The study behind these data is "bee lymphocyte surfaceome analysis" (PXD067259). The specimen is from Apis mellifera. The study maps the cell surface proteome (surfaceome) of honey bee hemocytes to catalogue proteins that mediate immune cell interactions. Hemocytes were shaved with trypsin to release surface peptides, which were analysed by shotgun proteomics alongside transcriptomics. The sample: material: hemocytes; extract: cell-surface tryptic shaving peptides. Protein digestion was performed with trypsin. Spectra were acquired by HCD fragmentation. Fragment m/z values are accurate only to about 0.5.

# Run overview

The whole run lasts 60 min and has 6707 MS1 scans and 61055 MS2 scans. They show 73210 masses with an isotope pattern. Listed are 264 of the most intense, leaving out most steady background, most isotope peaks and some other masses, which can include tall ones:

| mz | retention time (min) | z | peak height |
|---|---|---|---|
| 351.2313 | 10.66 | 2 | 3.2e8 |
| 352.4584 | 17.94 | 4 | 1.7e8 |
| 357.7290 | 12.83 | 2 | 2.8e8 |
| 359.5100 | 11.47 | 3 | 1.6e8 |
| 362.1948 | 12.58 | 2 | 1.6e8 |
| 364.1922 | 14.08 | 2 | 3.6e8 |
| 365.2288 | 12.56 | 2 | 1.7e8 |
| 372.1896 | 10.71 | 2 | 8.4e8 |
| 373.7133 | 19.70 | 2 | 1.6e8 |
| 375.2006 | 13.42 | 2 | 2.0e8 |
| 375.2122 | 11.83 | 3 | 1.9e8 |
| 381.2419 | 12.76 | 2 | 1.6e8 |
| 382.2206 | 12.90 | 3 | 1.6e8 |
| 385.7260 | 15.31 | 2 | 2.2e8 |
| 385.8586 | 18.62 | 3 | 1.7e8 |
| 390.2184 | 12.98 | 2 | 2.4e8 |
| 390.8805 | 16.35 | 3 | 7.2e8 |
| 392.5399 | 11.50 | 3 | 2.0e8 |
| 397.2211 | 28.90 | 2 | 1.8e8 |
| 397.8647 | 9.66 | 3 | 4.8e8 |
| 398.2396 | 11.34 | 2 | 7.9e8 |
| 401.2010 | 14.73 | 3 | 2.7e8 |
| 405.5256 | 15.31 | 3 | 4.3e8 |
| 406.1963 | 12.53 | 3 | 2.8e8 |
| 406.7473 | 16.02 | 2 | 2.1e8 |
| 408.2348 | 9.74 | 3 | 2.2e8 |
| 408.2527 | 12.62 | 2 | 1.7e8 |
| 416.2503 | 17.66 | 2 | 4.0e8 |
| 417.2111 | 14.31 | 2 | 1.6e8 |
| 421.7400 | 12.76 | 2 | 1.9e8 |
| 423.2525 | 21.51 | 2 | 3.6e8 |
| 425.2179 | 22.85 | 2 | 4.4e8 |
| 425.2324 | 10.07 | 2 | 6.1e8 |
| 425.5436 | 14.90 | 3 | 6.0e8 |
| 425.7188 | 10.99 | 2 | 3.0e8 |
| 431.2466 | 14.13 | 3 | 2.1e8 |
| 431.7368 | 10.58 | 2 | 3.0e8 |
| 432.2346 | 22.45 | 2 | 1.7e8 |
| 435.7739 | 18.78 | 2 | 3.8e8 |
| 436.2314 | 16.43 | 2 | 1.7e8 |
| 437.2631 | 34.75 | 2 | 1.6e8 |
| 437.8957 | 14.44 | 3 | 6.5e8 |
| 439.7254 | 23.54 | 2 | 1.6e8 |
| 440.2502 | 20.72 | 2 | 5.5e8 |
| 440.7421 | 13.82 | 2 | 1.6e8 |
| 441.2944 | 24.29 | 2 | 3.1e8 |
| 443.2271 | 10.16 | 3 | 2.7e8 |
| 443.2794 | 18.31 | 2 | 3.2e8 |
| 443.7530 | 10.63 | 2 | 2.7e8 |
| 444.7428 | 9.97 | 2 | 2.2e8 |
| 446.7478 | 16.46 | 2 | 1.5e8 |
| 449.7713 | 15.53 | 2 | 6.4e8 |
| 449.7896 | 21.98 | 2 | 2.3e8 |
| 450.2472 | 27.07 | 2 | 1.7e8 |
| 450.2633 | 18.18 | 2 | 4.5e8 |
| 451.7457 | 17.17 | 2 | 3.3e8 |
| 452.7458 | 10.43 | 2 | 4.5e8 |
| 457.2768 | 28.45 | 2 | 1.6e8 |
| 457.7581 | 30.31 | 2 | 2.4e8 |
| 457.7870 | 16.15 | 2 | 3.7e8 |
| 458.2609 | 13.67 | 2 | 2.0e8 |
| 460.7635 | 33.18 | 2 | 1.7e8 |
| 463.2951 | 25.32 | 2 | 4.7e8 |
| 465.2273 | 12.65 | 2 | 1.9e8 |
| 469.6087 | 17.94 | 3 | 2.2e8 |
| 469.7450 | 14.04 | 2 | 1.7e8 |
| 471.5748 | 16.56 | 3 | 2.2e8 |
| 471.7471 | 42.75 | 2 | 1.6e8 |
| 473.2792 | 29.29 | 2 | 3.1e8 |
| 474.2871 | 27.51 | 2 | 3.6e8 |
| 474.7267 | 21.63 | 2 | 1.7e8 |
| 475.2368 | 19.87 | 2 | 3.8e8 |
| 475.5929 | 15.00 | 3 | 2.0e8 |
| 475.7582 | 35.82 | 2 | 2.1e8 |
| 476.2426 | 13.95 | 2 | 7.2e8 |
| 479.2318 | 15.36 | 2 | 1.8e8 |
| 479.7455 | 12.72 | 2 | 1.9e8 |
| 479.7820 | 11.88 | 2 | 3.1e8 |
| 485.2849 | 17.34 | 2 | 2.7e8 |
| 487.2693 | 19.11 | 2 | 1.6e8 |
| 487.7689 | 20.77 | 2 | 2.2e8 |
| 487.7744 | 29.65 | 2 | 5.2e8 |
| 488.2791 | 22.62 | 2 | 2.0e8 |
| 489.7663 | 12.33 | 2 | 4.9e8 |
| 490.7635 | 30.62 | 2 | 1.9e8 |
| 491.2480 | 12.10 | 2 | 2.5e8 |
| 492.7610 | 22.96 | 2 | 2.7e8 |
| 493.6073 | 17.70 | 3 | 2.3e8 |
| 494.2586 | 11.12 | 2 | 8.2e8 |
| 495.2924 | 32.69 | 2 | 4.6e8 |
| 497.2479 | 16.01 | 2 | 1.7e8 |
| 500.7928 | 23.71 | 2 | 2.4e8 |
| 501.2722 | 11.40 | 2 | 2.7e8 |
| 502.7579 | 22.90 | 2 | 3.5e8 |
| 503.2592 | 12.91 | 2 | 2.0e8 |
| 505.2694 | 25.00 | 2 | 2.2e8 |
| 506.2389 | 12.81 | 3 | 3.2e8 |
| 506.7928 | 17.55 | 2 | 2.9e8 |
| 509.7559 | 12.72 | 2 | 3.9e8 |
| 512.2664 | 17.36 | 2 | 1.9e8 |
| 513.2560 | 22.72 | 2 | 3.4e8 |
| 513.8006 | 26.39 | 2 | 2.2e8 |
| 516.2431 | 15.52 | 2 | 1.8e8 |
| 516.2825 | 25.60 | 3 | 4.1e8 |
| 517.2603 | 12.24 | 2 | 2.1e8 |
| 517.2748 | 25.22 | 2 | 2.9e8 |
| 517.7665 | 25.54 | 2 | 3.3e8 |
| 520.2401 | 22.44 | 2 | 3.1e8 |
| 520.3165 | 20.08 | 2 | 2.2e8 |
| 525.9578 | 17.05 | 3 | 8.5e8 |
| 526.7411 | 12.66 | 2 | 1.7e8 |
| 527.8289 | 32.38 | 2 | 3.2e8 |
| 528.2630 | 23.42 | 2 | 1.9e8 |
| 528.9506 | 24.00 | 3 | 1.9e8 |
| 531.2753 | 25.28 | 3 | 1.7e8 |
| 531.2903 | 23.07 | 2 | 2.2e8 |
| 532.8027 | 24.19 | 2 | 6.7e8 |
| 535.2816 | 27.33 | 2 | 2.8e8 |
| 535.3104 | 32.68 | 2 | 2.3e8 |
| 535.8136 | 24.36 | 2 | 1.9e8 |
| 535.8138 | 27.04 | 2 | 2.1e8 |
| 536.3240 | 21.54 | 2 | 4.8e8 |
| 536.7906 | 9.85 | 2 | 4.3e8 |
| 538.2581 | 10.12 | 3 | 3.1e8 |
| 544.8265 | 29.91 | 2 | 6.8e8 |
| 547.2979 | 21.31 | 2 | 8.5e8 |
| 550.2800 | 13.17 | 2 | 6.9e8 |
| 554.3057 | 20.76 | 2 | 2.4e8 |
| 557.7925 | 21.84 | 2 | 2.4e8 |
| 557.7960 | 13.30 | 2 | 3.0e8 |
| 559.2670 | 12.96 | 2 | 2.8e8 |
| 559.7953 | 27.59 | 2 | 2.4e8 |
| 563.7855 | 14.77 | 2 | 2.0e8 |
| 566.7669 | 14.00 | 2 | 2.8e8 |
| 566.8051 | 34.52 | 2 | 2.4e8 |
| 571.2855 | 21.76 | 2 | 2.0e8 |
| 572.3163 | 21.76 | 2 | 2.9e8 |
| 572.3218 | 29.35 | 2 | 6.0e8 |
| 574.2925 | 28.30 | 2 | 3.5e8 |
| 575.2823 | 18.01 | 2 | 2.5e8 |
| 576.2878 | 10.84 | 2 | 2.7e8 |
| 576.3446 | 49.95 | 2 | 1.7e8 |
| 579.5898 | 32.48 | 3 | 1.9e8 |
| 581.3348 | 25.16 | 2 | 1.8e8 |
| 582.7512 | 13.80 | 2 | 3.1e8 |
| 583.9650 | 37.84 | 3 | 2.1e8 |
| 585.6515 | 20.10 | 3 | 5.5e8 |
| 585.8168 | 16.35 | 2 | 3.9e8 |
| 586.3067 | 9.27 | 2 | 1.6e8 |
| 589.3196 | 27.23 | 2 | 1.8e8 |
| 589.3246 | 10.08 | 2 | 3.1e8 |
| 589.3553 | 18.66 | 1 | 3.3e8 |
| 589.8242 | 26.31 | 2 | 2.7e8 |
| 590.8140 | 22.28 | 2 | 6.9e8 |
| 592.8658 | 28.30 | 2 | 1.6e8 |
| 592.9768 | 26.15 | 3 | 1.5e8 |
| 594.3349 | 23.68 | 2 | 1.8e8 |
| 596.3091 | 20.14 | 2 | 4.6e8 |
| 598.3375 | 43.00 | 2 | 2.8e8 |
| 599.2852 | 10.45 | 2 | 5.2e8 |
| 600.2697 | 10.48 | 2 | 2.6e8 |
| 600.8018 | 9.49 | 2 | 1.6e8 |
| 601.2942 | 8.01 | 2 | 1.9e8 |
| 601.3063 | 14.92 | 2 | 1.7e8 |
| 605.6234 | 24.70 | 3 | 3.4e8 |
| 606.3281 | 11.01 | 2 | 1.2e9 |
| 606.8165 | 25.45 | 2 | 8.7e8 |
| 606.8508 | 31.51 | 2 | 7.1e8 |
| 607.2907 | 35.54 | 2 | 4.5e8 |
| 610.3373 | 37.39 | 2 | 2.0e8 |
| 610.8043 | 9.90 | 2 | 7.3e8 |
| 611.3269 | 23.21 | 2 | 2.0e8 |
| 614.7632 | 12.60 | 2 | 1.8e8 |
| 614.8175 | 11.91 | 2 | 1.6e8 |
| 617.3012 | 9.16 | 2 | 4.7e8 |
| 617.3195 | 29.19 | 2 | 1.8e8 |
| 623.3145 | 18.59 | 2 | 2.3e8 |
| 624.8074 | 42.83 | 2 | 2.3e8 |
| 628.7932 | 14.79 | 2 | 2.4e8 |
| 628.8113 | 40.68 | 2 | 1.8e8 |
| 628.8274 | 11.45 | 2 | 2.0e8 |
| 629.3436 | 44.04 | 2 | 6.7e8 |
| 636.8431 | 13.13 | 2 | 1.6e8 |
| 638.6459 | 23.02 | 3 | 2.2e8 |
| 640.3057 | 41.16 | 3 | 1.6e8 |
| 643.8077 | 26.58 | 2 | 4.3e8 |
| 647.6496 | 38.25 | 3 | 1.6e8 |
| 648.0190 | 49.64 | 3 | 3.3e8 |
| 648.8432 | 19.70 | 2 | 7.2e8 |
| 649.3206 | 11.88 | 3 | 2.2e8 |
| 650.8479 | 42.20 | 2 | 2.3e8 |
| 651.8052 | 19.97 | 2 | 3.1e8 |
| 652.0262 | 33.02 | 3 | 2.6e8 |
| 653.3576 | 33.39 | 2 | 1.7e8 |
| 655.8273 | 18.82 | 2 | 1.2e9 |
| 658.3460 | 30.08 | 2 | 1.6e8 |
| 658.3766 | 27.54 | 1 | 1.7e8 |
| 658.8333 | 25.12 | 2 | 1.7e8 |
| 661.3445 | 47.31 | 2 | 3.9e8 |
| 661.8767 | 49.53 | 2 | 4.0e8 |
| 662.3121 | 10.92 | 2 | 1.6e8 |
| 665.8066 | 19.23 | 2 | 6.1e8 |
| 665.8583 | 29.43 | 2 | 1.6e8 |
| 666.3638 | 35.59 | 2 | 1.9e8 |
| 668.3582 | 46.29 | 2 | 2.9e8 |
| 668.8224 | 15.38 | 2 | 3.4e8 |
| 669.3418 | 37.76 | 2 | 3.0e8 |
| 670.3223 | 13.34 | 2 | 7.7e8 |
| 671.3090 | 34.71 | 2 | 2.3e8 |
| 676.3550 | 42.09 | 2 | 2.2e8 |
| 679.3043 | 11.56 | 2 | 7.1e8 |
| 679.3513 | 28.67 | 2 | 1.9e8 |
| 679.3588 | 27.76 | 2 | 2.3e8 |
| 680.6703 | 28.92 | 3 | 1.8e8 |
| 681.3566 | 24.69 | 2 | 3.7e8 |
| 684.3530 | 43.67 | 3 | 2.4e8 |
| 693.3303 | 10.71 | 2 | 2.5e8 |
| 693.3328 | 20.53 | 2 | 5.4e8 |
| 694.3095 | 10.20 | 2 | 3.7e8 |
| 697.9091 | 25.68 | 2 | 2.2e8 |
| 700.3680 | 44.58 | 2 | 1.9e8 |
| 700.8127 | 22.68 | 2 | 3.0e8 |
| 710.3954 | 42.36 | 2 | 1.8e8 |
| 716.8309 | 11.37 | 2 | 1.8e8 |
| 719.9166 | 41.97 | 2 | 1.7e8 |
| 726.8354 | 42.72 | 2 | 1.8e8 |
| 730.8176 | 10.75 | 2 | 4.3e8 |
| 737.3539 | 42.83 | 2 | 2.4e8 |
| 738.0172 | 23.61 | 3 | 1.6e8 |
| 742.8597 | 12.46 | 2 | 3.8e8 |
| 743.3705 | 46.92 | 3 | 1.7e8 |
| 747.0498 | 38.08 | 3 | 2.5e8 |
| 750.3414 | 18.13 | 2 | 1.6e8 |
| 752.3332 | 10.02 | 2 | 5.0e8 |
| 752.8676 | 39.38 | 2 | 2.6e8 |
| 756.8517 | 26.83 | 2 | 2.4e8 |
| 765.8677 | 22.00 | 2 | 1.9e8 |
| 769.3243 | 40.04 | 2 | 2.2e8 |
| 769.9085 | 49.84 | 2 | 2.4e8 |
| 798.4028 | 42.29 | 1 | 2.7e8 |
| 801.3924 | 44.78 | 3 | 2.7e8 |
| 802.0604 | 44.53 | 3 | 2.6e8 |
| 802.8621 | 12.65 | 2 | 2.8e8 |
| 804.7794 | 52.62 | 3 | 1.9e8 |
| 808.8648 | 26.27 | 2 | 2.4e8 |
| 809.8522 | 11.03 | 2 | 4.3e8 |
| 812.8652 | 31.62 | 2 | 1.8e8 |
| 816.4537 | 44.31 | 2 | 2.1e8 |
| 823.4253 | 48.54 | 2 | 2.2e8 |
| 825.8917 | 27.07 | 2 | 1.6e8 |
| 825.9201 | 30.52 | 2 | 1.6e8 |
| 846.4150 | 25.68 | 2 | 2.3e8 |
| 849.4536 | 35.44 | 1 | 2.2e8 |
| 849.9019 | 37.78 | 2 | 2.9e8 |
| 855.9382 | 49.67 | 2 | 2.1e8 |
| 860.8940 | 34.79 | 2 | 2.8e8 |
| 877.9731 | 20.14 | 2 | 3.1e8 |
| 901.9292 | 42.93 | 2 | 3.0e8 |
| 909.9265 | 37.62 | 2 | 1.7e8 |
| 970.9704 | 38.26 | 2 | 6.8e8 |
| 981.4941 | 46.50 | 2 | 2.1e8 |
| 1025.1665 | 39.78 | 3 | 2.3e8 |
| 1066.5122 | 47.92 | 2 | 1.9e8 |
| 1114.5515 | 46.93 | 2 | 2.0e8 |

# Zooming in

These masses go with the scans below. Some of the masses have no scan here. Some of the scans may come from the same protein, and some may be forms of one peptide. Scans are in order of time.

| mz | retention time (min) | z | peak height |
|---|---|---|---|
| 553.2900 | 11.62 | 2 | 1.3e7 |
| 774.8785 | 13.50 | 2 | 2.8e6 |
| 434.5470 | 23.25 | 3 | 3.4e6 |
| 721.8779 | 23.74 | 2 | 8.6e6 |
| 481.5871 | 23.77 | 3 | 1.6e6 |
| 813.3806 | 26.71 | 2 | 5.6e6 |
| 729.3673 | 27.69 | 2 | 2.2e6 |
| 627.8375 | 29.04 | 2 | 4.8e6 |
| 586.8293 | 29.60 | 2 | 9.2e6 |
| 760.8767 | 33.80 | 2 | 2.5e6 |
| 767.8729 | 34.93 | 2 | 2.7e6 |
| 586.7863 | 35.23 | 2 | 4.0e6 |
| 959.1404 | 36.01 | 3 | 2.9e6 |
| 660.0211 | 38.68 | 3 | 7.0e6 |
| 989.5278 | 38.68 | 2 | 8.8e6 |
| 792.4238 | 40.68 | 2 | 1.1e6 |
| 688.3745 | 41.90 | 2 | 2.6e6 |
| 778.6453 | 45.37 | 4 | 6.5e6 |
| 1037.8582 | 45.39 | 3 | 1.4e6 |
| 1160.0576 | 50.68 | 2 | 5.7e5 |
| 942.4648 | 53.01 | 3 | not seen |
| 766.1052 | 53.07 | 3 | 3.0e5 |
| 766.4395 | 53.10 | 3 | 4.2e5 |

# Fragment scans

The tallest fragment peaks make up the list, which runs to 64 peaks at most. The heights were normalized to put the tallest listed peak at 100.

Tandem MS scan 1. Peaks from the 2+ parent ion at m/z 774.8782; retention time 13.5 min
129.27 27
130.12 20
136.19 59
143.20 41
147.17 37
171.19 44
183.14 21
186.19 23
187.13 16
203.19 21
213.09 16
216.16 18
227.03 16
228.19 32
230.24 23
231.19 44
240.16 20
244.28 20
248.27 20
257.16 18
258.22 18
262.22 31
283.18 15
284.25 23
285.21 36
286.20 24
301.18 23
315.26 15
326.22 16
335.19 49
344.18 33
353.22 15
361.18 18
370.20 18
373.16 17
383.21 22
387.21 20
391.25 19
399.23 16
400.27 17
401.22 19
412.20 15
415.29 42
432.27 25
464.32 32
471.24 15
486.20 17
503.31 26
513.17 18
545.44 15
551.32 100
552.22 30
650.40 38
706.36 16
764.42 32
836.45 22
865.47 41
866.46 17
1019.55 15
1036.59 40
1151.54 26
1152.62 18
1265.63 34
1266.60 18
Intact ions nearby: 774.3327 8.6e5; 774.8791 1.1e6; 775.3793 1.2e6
Assignments: {"y5": 551.32, "y3": 335.19, "b2": 171.19, "y2-NH3": 231.19, "a2": 143.20, "y8": 865.47, "y10": 1036.59, "y6": 650.40, "y1": 147.17, "y12": 1265.63, "y7": 764.42, "y4": 464.32, "y5 isotope": 552.22, "y11": 1151.54, "b3": 284.25, "y2-H2O": 230.24, "y2": 248.27, "a4": 370.20, "y12 isotope": 1266.60, "b5": 513.17, "y11 isotope": 1152.62, "y8 isotope": 866.46, "y10-NH3": 1019.55}
Ranking: {"LGINDGNTNVSESTK": "99%"}
Protein: Uncharacterized protein LOC100576321 (LOC100576321, A0A7M7L1R0)

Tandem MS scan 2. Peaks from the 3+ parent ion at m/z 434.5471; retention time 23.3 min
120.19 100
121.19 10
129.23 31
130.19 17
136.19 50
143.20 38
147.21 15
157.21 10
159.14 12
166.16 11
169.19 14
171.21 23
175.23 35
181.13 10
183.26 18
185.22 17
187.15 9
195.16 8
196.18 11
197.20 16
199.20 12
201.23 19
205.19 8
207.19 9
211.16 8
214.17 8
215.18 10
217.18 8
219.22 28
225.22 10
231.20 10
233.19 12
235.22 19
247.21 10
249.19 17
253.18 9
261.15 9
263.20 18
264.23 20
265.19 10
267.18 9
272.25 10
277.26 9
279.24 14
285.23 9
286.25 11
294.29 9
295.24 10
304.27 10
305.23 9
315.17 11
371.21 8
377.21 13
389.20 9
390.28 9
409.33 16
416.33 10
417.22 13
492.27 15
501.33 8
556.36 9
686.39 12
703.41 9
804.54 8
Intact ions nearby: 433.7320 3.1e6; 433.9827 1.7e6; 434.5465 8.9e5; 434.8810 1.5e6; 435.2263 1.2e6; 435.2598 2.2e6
Assignments: {"Imm-F": 120.19, "a2": 143.20, "y1": 175.23, "b2": 171.21, "y3": 409.33, "b3": 286.25, "y4": 556.36, "y2-H2O": 294.29, "y5": 703.41, "y3++": 205.19, "y6": 804.54}
Ranking: {"AVDDPTFFPHR": "99%"}
Protein: Phenylalanine--tRNA ligase beta subunit (551101, A0A7M7IP86)

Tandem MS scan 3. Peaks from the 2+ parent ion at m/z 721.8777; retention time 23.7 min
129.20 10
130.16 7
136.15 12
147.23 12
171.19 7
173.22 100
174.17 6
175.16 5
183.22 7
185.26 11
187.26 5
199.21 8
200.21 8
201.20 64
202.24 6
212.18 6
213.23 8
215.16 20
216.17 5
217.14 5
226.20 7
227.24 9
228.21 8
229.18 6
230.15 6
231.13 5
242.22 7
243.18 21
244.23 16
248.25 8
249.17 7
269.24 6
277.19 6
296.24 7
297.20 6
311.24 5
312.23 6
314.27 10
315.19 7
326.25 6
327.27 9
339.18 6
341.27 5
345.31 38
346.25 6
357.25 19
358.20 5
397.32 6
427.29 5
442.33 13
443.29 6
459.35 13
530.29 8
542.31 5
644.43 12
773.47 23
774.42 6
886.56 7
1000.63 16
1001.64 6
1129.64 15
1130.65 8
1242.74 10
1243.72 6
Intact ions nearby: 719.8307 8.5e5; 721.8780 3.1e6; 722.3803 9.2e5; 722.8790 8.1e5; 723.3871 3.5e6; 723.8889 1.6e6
Assignments: {"a2": 173.22, "b2": 201.20, "y3": 345.31, "y7": 773.47, "y9": 1000.63, "y10": 1129.64, "y4": 459.35, "y4-NH3": 442.33, "y6": 644.43, "y1": 147.23, "b3": 314.27, "y11": 1242.74, "y1-H2O": 129.20, "y3-H2O": 327.27, "y2": 248.25, "y5": 530.29, "y10 isotope": 1130.65, "y8": 886.56, "b3-H2O": 296.24, "b2-H2O": 183.22, "y7 isotope": 774.42, "y11 isotope": 1243.72, "y9 isotope": 1001.64}
Ranking: {"TVIENIENANPTK": "99%"}
Protein: Histone H1.2 (LOC100577833, A0A7M7LT99)

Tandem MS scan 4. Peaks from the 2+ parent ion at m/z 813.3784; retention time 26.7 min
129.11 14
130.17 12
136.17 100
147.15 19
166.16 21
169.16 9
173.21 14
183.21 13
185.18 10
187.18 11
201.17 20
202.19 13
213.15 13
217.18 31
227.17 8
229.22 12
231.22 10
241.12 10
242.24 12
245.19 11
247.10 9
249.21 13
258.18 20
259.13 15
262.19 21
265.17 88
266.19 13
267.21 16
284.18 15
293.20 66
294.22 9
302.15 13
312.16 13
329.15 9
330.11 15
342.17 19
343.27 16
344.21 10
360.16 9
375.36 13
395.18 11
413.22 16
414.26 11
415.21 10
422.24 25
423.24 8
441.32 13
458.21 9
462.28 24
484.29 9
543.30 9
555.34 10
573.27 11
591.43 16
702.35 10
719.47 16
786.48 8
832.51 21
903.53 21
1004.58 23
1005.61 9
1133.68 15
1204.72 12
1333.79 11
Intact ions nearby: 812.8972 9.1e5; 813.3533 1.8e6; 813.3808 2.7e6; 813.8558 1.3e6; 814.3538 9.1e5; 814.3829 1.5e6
Assignments: {"a2": 265.17, "b2": 293.20, "b3": 422.24, "y4": 462.28, "y9": 1004.58, "y7": 832.51, "y2": 262.19, "y8": 903.53, "y1": 147.15, "y5": 591.43, "y6": 719.47, "y10": 1133.68, "y1-H2O": 129.11, "y3": 375.36, "y11": 1204.72, "y2-NH3": 245.19, "y12": 1333.79, "y6-NH3": 702.35, "y9 isotope": 1005.61, "b3 isotope": 423.24}
Ranking: {"YEEAETALQESLDK": "99%"}
Protein: Coatomer subunit epsilon (LOC107965192, A0A7M7IPN1)

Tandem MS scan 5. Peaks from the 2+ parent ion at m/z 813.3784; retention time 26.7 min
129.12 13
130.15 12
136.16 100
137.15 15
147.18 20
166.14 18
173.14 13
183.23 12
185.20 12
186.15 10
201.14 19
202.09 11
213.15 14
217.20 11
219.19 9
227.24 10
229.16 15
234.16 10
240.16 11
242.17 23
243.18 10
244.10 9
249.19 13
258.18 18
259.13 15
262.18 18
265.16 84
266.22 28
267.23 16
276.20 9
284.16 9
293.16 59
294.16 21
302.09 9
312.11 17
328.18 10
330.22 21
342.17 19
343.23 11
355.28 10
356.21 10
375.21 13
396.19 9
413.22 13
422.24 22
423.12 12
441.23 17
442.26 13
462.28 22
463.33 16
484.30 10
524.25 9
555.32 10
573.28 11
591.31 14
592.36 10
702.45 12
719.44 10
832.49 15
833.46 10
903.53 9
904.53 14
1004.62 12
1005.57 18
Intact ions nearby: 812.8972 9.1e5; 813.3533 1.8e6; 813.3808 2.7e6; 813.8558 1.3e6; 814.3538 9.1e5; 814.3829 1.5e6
Same precursor as scan 4 and at about the same time. The peaks in common include scan 4's y2, y3, y4, y5, y6, y7, y8 and y9.
Assignments: {"a2": 265.16, "b2": 293.16, "b3": 422.24, "y4": 462.28, "y1": 147.18, "y2": 262.18, "y7": 832.49, "y5": 591.31, "y3": 375.21, "y1-H2O": 129.12, "y9": 1004.62, "y5-H2O": 573.28, "y7 isotope": 833.46, "y6": 719.44, "y8": 903.53}
Ranking: {"YEEAETALQESLDK": "99%"}
Protein: Coatomer subunit epsilon (LOC107965192, A0A7M7IPN1)

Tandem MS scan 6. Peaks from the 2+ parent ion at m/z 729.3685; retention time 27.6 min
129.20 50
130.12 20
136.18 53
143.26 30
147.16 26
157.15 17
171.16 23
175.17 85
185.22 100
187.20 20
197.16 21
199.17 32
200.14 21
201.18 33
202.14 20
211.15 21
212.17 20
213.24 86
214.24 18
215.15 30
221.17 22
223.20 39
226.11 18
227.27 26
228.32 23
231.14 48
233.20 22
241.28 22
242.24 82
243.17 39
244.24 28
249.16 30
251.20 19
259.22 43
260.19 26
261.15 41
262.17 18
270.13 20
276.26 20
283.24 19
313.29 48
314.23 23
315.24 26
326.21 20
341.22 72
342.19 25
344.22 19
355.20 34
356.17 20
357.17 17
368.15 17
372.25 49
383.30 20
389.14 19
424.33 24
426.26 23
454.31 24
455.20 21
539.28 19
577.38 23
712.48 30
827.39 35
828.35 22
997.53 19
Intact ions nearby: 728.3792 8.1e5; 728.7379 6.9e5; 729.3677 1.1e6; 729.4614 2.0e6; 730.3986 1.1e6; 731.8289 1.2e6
Assignments: {"a2": 185.22, "b2": 213.24, "Imm-Y": 136.18, "y1-H2O": 129.20, "y2": 261.15, "y7": 827.39, "y1": 147.16, "y3": 424.33, "y7 isotope": 828.35, "y9": 997.53, "y4": 539.28}
Ranking: {"VLFTGISSNDYNK": "99%"}
Protein: Mediator of DNA damage checkpoint protein 1 (LOC100577253, A0A7M7GVR4)

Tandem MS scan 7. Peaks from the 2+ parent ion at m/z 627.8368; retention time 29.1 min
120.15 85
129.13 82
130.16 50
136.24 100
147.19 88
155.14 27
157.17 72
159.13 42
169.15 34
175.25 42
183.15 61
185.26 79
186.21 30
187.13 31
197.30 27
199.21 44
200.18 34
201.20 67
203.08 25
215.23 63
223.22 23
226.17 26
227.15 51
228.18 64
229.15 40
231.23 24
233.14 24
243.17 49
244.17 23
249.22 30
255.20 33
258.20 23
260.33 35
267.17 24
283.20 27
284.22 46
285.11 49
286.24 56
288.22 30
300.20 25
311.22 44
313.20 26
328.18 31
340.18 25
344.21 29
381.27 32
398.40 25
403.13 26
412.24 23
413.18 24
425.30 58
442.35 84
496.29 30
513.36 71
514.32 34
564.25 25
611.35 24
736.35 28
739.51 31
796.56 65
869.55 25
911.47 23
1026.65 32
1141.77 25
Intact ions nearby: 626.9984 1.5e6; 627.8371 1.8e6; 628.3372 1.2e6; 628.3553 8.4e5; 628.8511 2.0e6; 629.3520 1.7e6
Assignments: {"y4": 442.35, "y1-H2O": 157.17, "y5": 513.36, "a2": 201.20, "y8": 796.56, "y1": 175.25, "y10": 1026.65, "y7": 739.51, "y2": 288.22, "y5-NH3": 496.29, "b3": 344.21, "y11": 1141.77, "b6-H2O": 611.35, "y9": 911.47}
Ranking: {"LDDDGIIAPGIR": "99%"}
Protein: DNA-directed RNA polymerase subunit beta (LOC552156, A0A7M7MSJ2)

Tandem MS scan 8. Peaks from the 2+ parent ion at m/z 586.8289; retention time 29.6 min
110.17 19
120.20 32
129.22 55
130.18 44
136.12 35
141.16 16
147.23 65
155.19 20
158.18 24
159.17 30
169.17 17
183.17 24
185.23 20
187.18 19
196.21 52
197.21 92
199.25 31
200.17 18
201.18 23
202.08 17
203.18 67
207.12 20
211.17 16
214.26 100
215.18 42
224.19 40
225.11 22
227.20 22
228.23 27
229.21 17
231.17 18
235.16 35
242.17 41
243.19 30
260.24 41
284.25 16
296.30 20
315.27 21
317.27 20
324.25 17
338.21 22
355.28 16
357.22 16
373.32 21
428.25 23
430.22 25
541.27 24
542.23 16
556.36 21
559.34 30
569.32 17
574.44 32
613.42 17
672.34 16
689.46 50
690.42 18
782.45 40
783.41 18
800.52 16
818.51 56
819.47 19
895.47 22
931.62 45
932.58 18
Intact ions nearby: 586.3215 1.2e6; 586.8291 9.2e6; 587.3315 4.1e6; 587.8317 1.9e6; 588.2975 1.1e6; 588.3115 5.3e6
Assignments: {"a2": 214.26, "y1": 147.23, "y7": 818.51, "y1-H2O": 129.22, "y6": 689.46, "y8": 931.62, "b2": 242.17, "y2": 260.24, "b7-H2O": 782.45, "b2-H2O": 224.19, "y5": 574.44, "b3-NH3": 338.21, "b8-H2O": 895.47, "y3": 373.32, "y7 isotope": 819.47, "y8 isotope": 932.58, "y6 isotope": 690.42, "b7 or y7-H2O": 800.52, "b3": 355.28}
Ranking: {"QLLEDSNLLK": "99%"}
Protein: Proteasome activator complex subunit 3 (LOC410403, A0A7M7R4B7)

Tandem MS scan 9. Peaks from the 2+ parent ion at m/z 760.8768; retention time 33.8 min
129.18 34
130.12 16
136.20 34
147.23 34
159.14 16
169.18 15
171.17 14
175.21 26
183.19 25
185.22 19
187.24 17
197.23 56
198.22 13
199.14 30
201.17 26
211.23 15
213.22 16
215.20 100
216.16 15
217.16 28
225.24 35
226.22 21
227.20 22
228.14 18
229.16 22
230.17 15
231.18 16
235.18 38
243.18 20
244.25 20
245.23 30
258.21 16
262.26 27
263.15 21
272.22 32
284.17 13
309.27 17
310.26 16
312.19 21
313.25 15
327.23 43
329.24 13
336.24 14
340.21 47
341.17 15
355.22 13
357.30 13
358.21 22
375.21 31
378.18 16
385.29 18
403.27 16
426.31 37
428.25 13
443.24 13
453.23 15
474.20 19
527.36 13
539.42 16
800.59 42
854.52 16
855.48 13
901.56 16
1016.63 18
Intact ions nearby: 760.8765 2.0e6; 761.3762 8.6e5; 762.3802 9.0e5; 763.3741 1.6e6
Assignments: {"a2": 215.20, "b3-H2O": 340.21, "y7": 800.59, "b2-H2O": 225.24, "y1-H2O": 129.18, "y1": 147.23, "y3": 375.21, "y2-NH3": 245.23, "y2": 262.26, "b3": 358.21, "b2": 243.18, "y9": 1016.63, "y8": 901.56, "y3-H2O": 357.30}
Ranking: {"EIDFDTPTQVIDK": "99%"}
Protein: Mediator of DNA damage checkpoint protein 1 (LOC100577253, A0A7M7GVR4)

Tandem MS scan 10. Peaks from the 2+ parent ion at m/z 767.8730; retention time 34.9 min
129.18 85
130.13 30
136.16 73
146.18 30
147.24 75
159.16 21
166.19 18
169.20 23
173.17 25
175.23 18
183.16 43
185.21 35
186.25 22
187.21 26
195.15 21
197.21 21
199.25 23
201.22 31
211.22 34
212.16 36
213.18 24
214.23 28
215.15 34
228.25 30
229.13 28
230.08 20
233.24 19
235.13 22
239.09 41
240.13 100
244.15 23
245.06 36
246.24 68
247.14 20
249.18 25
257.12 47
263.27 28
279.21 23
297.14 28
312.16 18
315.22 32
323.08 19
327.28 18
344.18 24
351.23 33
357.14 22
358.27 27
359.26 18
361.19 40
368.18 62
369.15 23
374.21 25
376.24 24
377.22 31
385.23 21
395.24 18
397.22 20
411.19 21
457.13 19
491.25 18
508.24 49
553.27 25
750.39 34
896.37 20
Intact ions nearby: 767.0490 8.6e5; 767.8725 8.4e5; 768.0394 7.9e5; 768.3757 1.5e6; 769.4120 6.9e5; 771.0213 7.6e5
Assignments: {"b2-NH3": 240.13, "y1-H2O": 129.18, "y1": 147.24, "y2": 246.24, "b3-NH3": 368.18, "y4": 508.24, "b2": 257.12, "b2-H2O": 239.09, "y3": 361.19, "y6": 750.39, "y2-H2O": 228.25, "b5-H2O": 553.27, "y3-NH3": 344.18, "a3": 357.14, "b3": 385.23, "b8-H2O": 896.37, "y4-NH3": 491.25}
Ranking: {"QQQADVDELFDVK": "99%"}
Protein: Coatomer subunit epsilon (LOC107965192, A0A7M7IPN1)

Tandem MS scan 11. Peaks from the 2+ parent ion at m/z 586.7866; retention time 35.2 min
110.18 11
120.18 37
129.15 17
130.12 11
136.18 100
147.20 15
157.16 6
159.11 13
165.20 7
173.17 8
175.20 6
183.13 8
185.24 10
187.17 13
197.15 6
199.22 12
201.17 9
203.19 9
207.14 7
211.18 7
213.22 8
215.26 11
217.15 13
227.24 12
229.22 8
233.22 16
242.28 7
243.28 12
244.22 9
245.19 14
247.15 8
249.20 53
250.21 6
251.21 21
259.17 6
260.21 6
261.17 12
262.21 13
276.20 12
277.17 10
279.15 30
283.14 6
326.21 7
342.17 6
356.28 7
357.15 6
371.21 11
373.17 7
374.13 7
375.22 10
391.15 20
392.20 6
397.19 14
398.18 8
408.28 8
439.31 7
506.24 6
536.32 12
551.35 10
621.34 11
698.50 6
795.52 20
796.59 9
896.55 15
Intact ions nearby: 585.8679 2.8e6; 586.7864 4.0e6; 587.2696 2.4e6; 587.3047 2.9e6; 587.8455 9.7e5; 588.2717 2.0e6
Assignments: {"a2": 249.20, "Imm-F": 120.18, "y1-H2O": 129.15, "y7": 896.55, "y1": 147.20, "y2": 262.21, "y5": 621.34, "y3": 375.22, "y4": 506.24, "b2-H2O": 259.17}
Ranking: {"YIFQDMIDK": "99%"}
Protein: Coatomer subunit epsilon (LOC107965192, A0A7M7IPN1)

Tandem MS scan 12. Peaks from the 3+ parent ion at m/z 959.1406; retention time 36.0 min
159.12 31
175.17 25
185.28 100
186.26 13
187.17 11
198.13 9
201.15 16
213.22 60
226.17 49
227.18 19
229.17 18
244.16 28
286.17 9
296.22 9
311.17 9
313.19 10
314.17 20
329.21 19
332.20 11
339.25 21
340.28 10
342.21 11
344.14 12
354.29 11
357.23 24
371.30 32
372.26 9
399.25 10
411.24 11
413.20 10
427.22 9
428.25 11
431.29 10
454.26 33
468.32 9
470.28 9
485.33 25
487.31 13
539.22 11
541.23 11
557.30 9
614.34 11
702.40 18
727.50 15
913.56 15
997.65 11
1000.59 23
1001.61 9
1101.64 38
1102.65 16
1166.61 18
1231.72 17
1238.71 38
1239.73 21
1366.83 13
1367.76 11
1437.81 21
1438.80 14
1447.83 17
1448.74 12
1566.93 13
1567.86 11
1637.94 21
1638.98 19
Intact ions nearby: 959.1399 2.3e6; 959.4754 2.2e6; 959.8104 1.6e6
Assignments: {"a2": 185.28, "b2": 213.22, "y10": 1101.64, "y11 or b11": 1238.71, "y3": 371.30, "y1": 175.17, "y4": 485.33, "y9": 1000.59, "y15 or b15": 1637.94, "y13": 1437.81, "y21++": 1166.61, "y10 isotope": 1102.65, "y8": 913.56, "y6": 727.50, "y14": 1566.93, "y12": 1366.83, "y3-NH3": 354.29, "b3": 342.21, "y12 isotope": 1367.76, "y14 isotope": 1567.86, "b9 or y18++": 997.65, "y5": 614.34, "y4-NH3": 468.32, "y9 isotope": 1001.61, "y3 isotope": 372.26}
Ranking: {"IVEDSPQIDLQAEAQHTSGEIENPVR": "99%"}
Protein: DNA-directed RNA polymerase subunit beta (LOC552156, A0A7M7MSJ2)

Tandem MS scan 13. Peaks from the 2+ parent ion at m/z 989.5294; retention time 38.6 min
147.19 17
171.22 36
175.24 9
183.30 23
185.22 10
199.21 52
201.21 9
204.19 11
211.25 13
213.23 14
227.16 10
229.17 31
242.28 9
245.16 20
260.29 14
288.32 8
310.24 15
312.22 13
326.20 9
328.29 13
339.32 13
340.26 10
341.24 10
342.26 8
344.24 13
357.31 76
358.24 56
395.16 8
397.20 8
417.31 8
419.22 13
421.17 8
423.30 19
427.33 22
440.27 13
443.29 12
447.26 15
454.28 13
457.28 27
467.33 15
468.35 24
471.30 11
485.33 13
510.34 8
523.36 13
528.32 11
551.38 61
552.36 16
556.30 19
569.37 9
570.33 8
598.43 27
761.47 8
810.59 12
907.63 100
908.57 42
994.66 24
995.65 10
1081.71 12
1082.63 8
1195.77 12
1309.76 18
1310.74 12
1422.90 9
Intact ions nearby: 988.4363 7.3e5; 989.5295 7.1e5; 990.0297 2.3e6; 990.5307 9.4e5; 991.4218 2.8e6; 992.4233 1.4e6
Assignments: {"y8": 907.63, "y3": 357.31, "b2": 199.21, "y8 isotope": 908.57, "a2": 171.22, "y5": 598.43, "y4-NH3": 468.35, "y9": 994.66, "b4": 427.33, "b5": 556.30, "y12": 1309.76, "y1": 147.19, "y4-H2O": 467.33, "y2": 260.29, "b3": 312.22, "y4": 485.33, "y3-H2O": 339.32, "y11": 1195.77, "y12 isotope": 1310.74, "y7": 810.59, "y10": 1081.71, "a5": 528.32, "y9 isotope": 995.65, "y13": 1422.90, "y2-H2O": 242.28, "y10 isotope": 1082.63}
Ranking: {"VVLDEINNSSPPDLQPLK": "99%"}
Protein: Coatomer subunit epsilon (LOC107965192, A0A7M7IPN1)

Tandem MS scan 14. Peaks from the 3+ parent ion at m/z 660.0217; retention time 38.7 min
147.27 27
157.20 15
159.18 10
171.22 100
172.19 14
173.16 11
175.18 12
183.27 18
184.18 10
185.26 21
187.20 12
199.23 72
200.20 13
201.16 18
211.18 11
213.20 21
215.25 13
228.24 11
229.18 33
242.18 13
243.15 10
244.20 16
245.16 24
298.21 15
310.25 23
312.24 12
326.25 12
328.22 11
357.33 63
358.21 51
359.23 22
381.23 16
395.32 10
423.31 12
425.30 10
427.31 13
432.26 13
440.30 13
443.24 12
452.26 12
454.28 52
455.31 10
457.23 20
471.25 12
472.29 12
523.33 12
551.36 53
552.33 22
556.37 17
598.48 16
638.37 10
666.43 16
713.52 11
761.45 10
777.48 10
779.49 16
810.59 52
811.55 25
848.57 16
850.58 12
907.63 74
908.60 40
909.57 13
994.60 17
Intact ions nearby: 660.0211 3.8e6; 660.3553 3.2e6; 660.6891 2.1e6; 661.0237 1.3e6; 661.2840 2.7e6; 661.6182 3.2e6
Same neutral mass as scan 13, at another charge and at about the same time. The peaks in common include that scan's b4, b5, y1, y3, y5, y7, y8 and y9.
Assignments: {"a2": 171.22, "y8": 907.63, "b2": 199.23, "y3": 357.33, "y7": 810.59, "y8++": 454.28, "y8 isotope": 908.60, "y1": 147.27, "y9": 994.60, "b5": 556.37, "y5": 598.48, "b4": 427.31, "b3": 312.24, "y6": 713.52}
Ranking: {"VVLDEINNSSPPDLQPLK": "99%"}
Protein: Coatomer subunit epsilon (LOC107965192, A0A7M7IPN1)

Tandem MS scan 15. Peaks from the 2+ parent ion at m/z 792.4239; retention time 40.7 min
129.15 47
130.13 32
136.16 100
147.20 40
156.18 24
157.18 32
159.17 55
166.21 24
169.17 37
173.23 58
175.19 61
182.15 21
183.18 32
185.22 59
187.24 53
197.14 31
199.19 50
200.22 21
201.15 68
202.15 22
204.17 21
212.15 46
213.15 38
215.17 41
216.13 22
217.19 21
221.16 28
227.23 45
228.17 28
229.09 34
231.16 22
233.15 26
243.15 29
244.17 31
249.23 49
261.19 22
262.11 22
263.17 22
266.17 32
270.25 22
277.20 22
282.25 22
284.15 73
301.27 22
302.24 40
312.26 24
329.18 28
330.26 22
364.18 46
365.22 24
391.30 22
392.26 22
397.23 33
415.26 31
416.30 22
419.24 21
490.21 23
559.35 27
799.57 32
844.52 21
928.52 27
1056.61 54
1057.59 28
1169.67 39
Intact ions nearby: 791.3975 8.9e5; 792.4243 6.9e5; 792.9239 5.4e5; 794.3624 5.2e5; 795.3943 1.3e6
Assignments: {"Imm-Y": 136.16, "b3-H2O": 284.15, "b2": 201.15, "y1": 175.19, "a2": 173.23, "y8": 1056.61, "b3": 302.24, "y9": 1169.67, "b4-H2O": 397.23, "y6": 799.57, "y1-H2O": 157.18, "b2-H2O": 183.18, "b4": 415.26, "y8 isotope": 1057.59, "y7": 928.52, "y3": 416.30, "y2-H2O": 270.25}
Ranking: {"ISTLLQEYGYQLR": "99%"}
Protein: DNA-directed RNA polymerase subunit beta (LOC552156, A0A7M7MSJ2)

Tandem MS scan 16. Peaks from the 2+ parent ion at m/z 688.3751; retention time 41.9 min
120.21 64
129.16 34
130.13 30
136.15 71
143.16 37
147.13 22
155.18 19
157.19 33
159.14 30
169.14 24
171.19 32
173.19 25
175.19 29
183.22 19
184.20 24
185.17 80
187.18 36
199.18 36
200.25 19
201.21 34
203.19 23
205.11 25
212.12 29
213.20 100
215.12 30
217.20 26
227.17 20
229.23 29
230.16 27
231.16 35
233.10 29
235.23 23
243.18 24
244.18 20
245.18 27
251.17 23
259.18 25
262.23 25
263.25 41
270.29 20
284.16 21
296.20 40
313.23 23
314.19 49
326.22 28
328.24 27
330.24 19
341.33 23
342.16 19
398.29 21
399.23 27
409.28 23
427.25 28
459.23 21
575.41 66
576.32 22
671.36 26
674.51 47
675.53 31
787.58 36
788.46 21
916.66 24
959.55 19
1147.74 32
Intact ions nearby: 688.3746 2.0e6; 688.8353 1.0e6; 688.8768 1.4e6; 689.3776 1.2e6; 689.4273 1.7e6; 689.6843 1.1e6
Assignments: {"b2-NH3": 213.20, "y5": 575.41, "b3-NH3": 314.19, "y6": 674.51, "y7": 787.58, "y1-H2O": 157.19, "y1": 175.19, "b2-H2O": 212.12, "y2-NH3": 245.18, "y2": 262.23, "y8": 916.66, "b3-H2O": 313.23, "y5 isotope": 576.32, "y7 isotope": 788.46}
Ranking: {"QTTEELVSLLSR": "98%"}
Protein: Phenylalanine--tRNA ligase beta subunit (551101, A0A7M7IP86)

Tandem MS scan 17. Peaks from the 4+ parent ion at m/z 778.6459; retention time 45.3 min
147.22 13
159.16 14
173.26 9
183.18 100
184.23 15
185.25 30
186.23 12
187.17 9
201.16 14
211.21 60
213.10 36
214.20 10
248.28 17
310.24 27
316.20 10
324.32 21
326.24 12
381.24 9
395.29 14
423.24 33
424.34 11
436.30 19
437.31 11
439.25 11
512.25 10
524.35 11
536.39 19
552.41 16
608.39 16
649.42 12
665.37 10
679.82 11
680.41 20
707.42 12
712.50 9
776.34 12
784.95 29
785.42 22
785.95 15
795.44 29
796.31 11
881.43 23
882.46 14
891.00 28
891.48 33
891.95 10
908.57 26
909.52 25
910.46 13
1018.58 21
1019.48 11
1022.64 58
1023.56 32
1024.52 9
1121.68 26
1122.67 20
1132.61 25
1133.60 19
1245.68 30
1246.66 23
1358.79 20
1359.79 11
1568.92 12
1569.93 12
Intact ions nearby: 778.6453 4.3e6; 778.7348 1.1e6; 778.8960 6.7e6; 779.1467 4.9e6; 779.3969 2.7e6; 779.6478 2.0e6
Assignments: {"b2-H2O": 183.18, "b9": 1022.64, "b9 isotope": 1023.56, "y11": 1245.68, "b7": 795.44, "y14++": 784.95, "y16++": 891.00, "b10": 1121.68, "b8": 908.57, "y10": 1132.61, "y8": 881.43, "y11 isotope": 1246.66, "y9": 1018.58, "y12": 1358.79, "b10 isotope": 1122.67, "b6": 680.41, "y10 isotope": 1133.60, "y4": 436.30, "y2": 248.28, "b5": 552.41, "b2": 201.16, "y8 isotope": 882.46, "y1": 147.22, "y14 isotope": 1569.93, "y14": 1568.92, "y9 isotope": 1019.48, "b7 isotope": 796.31, "y12 isotope": 1359.79, "b3": 316.20, "y6": 665.37, "a2": 173.26}
Ranking: {"LSDVHQDLNVPIPDPIILNHSENDSTTK": "99%"}
Protein: Proteasome activator complex subunit 3 (LOC410403, A0A7M7R4B7)

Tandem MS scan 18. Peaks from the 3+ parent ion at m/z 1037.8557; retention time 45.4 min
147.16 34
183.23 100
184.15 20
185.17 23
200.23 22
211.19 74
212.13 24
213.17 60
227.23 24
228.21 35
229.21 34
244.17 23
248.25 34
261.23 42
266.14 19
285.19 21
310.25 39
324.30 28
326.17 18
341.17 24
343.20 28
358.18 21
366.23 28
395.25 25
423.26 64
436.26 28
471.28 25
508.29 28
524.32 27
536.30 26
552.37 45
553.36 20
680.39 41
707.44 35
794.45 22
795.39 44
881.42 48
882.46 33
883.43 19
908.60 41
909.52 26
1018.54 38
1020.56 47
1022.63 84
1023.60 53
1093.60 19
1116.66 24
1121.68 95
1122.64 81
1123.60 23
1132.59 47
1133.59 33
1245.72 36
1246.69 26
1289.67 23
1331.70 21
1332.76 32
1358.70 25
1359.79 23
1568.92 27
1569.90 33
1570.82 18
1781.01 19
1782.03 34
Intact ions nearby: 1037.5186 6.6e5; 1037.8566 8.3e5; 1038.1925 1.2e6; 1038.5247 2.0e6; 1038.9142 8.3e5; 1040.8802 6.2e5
The same neutral mass as scan 17, in a different charge state and at about the same time. Recurring here: that scan's y2, y4, y8, y9, y10, y11, y12 and y14.
Assignments: {"b2-H2O": 183.23, "b10": 1121.68, "b9": 1022.63, "b10 isotope": 1122.64, "b9 isotope": 1023.60, "y8": 881.42, "y10": 1132.59, "b5": 552.37, "b7": 795.39, "b8": 908.60, "b6": 680.39, "y9": 1018.54, "y11": 1245.72, "y2": 248.25, "y1": 147.16, "y10 isotope": 1133.59, "y14 isotope": 1569.90, "y8 isotope": 882.46, "y4": 436.26, "a5": 524.32, "y14": 1568.92, "b8 isotope": 909.52, "y11 isotope": 1246.69, "y12": 1358.70, "b6++": 341.17, "y12 isotope": 1359.79, "y7": 794.45, "b12": 1331.70, "b5 isotope": 553.36, "y20-H2O++ or a10": 1093.60, "y16": 1781.01}
Ranking: {"LSDVHQDLNVPIPDPIILNHSENDSTTK": "99%"}
Protein: Proteasome activator complex subunit 3 (LOC410403, A0A7M7R4B7)

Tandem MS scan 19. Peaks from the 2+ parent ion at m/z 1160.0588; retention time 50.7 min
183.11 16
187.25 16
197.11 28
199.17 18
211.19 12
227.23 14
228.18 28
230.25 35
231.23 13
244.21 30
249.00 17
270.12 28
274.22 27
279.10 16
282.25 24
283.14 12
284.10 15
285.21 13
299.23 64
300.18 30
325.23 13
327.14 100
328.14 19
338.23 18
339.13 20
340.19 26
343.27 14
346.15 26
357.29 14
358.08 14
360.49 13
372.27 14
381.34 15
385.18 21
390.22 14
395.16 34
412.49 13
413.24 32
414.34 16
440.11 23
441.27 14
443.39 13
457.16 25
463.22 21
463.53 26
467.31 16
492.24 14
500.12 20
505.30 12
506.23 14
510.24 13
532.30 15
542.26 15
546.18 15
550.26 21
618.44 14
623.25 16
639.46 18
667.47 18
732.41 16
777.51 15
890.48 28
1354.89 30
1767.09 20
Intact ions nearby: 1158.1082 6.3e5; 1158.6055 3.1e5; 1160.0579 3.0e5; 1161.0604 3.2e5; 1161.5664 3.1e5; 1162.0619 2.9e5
Assignments: {"y2-H2O": 244.21, "y9": 890.48, "b3": 346.15, "y6": 550.26, "y5": 463.22, "b5-H2O": 500.12, "b7": 732.41, "y6-H2O": 532.30, "y8": 777.51}
Ranking: {"DDDATLTQLAQAWLNISSGGDK": "75%", "other": "25%"}
Protein: Coatomer subunit epsilon (LOC107965192, A0A7M7IPN1), if the peptide is right

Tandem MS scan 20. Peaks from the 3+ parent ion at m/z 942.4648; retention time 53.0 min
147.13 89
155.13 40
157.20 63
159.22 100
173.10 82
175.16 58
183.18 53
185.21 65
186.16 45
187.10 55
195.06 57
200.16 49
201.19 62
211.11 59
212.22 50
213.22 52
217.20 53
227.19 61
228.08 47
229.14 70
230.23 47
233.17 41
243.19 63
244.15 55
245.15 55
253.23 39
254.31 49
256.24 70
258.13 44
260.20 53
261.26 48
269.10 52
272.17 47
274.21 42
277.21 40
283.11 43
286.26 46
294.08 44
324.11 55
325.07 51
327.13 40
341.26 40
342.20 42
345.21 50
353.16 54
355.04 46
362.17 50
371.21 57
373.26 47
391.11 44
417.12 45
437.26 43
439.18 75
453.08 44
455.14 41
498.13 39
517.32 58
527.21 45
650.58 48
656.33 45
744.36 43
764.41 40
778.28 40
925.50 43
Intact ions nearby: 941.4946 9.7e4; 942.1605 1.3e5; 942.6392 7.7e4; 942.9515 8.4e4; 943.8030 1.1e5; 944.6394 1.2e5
Assignments: nothing assigned
Ranking: not identified

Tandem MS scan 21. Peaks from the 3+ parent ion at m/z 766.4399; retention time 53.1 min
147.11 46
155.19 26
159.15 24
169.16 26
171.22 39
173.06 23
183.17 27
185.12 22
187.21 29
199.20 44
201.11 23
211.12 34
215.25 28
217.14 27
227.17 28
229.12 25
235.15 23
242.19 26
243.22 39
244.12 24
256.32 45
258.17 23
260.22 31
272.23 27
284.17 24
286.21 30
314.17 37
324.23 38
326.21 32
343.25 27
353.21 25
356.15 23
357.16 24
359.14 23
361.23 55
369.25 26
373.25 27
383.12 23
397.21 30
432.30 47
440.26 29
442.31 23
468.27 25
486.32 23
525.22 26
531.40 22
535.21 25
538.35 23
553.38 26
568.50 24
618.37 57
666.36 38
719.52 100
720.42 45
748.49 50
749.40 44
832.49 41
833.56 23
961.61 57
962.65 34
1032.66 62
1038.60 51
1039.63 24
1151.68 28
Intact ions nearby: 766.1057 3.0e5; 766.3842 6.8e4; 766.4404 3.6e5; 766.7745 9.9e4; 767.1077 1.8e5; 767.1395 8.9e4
Assignments: {"y7": 719.52, "y10": 1032.66, "y9": 961.61, "y6": 618.37, "y3": 361.23, "b11": 1038.60, "y4": 432.30, "y1": 147.11, "y7 isotope": 720.42, "y8": 832.49, "y2-NH3": 243.22, "b2": 171.22, "b7": 666.36, "y9 isotope": 962.65, "y2": 260.22, "b3": 286.21, "b5": 440.26, "b12": 1151.68, "b4 or y3-H2O": 343.25, "y2-H2O": 242.19, "b6": 553.38, "b11 isotope": 1039.63, "y8 isotope": 833.56, "a3": 258.17, "y5": 531.40}
Ranking: {"VADGPLLTVGDILAELTSVATLK as its M+1 isotope": "99%"}
Protein: Uncharacterized protein LOC100577980 isoform X1 (100577980, A0A7M7H100)

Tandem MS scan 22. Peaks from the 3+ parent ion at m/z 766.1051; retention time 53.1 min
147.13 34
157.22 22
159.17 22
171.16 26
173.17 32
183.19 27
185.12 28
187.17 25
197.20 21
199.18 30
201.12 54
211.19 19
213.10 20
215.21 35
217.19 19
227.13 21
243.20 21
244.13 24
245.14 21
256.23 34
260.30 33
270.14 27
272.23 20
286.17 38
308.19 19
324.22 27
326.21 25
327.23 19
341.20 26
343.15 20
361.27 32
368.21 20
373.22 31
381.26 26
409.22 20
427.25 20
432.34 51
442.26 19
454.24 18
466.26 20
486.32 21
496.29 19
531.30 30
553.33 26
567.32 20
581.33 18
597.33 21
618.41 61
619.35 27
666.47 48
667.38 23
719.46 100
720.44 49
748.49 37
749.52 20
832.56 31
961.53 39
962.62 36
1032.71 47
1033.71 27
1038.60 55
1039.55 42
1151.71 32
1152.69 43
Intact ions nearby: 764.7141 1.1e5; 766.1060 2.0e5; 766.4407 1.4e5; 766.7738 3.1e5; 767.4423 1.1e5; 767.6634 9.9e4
Assignments: {"y7": 719.46, "y6": 618.41, "b11": 1038.60, "y4": 432.34, "y7 isotope": 720.44, "b7": 666.47, "y10": 1032.71, "b11 isotope": 1039.55, "y9": 961.53, "b3": 286.17, "y1": 147.13, "y2": 260.30, "b12": 1151.71, "y3": 361.27, "y8": 832.56, "y5": 531.30, "y6 isotope": 619.35, "y10 isotope": 1033.71, "b2": 171.16, "b6": 553.33, "b7 isotope": 667.38, "y2-NH3": 243.20, "b12-H2O++": 567.32, "b4": 343.15}
Ranking: {"VADGPLLTVGDILAELTSVATLK": "99%"}
Protein: Uncharacterized protein LOC100577980 isoform X1 (100577980, A0A7M7H100)

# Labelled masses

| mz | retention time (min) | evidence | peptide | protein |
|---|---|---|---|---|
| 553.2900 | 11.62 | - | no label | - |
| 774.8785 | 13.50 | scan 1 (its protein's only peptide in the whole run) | LGINDGNTNVSESTK | Uncharacterized protein LOC100576321 (A0A7M7L1R0) (rests on one peptide) |
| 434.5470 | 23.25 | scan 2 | AVDDPTFFPHR | Phenylalanine--tRNA ligase beta subunit (A0A7M7IP86) |
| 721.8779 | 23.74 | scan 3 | TVIENIENANPTK | Histone H1.2 (A0A7M7LT99) |
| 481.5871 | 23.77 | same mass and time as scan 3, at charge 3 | TVIENIENANPTK | Histone H1.2 (A0A7M7LT99) |
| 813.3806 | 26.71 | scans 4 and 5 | YEEAETALQESLDK | Coatomer subunit epsilon (A0A7M7IPN1) |
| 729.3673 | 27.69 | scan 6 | VLFTGISSNDYNK | Mediator of DNA damage checkpoint protein 1 (A0A7M7GVR4) |
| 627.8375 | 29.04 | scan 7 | LDDDGIIAPGIR | DNA-directed RNA polymerase subunit beta (A0A7M7MSJ2) |
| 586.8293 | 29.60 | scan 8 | QLLEDSNLLK | Proteasome activator complex subunit 3 (A0A7M7R4B7) |
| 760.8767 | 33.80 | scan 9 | EIDFDTPTQVIDK | Mediator of DNA damage checkpoint protein 1 (A0A7M7GVR4) |
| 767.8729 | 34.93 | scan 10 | QQQADVDELFDVK | Coatomer subunit epsilon (A0A7M7IPN1) |
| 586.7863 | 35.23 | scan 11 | YIFQDMIDK | Coatomer subunit epsilon (A0A7M7IPN1) |
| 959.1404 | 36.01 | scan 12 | IVEDSPQIDLQAEAQHTSGEIENPVR | DNA-directed RNA polymerase subunit beta (A0A7M7MSJ2) |
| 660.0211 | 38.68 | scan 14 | VVLDEINNSSPPDLQPLK | Coatomer subunit epsilon (A0A7M7IPN1) |
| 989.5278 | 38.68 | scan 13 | VVLDEINNSSPPDLQPLK | Coatomer subunit epsilon (A0A7M7IPN1) |
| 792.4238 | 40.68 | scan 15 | ISTLLQEYGYQLR | DNA-directed RNA polymerase subunit beta (A0A7M7MSJ2) |
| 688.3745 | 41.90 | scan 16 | QTTEELVSLLSR | Phenylalanine--tRNA ligase beta subunit (A0A7M7IP86) |
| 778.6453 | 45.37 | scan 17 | LSDVHQDLNVPIPDPIILNHSENDSTTK | Proteasome activator complex subunit 3 (A0A7M7R4B7) |
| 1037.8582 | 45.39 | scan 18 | LSDVHQDLNVPIPDPIILNHSENDSTTK | Proteasome activator complex subunit 3 (A0A7M7R4B7) |
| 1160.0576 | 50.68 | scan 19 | DDDATLTQLAQAWLNISSGGDK (uncertain) | Coatomer subunit epsilon (A0A7M7IPN1), if the peptide is right |
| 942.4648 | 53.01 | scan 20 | no label | - |
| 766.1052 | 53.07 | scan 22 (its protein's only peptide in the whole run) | VADGPLLTVGDILAELTSVATLK | Uncharacterized protein LOC100577980 isoform X1 (A0A7M7H100) (rests on one peptide) |
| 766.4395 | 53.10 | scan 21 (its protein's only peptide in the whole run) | VADGPLLTVGDILAELTSVATLK as its M+1 isotope | Uncharacterized protein LOC100577980 isoform X1 (A0A7M7H100) (rests on one peptide) |

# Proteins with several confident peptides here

- Scans 2 and 16: 2 peptides of Phenylalanine--tRNA ligase beta subunit (551101, A0A7M7IP86). These scans cover residues 322-333 and 538-548 of its 590 residues.
- Scans 4, 5, 10, 11, 13 and 14: 4 peptides of Coatomer subunit epsilon (LOC107965192, A0A7M7IPN1). These scans cover residues 13-25, 70-87, 204-212 and 233-246 of its 309 residues. Scan 19 may belong here too.
- Scans 6 and 9: 2 peptides of Mediator of DNA damage checkpoint protein 1 (LOC100577253, A0A7M7GVR4). These scans cover residues 601-613 and 1507-1519 of its 1698 residues.
- Scans 7, 12 and 15: 3 peptides of DNA-directed RNA polymerase subunit beta (LOC552156, A0A7M7MSJ2). These scans cover residues 58-83, 849-860 and 1012-1024 of its 1175 residues.
- Scans 8, 17 and 18: 2 peptides of Proteasome activator complex subunit 3 (LOC410403, A0A7M7R4B7). These scans cover residues 53-80 and 123-132 of its 249 residues.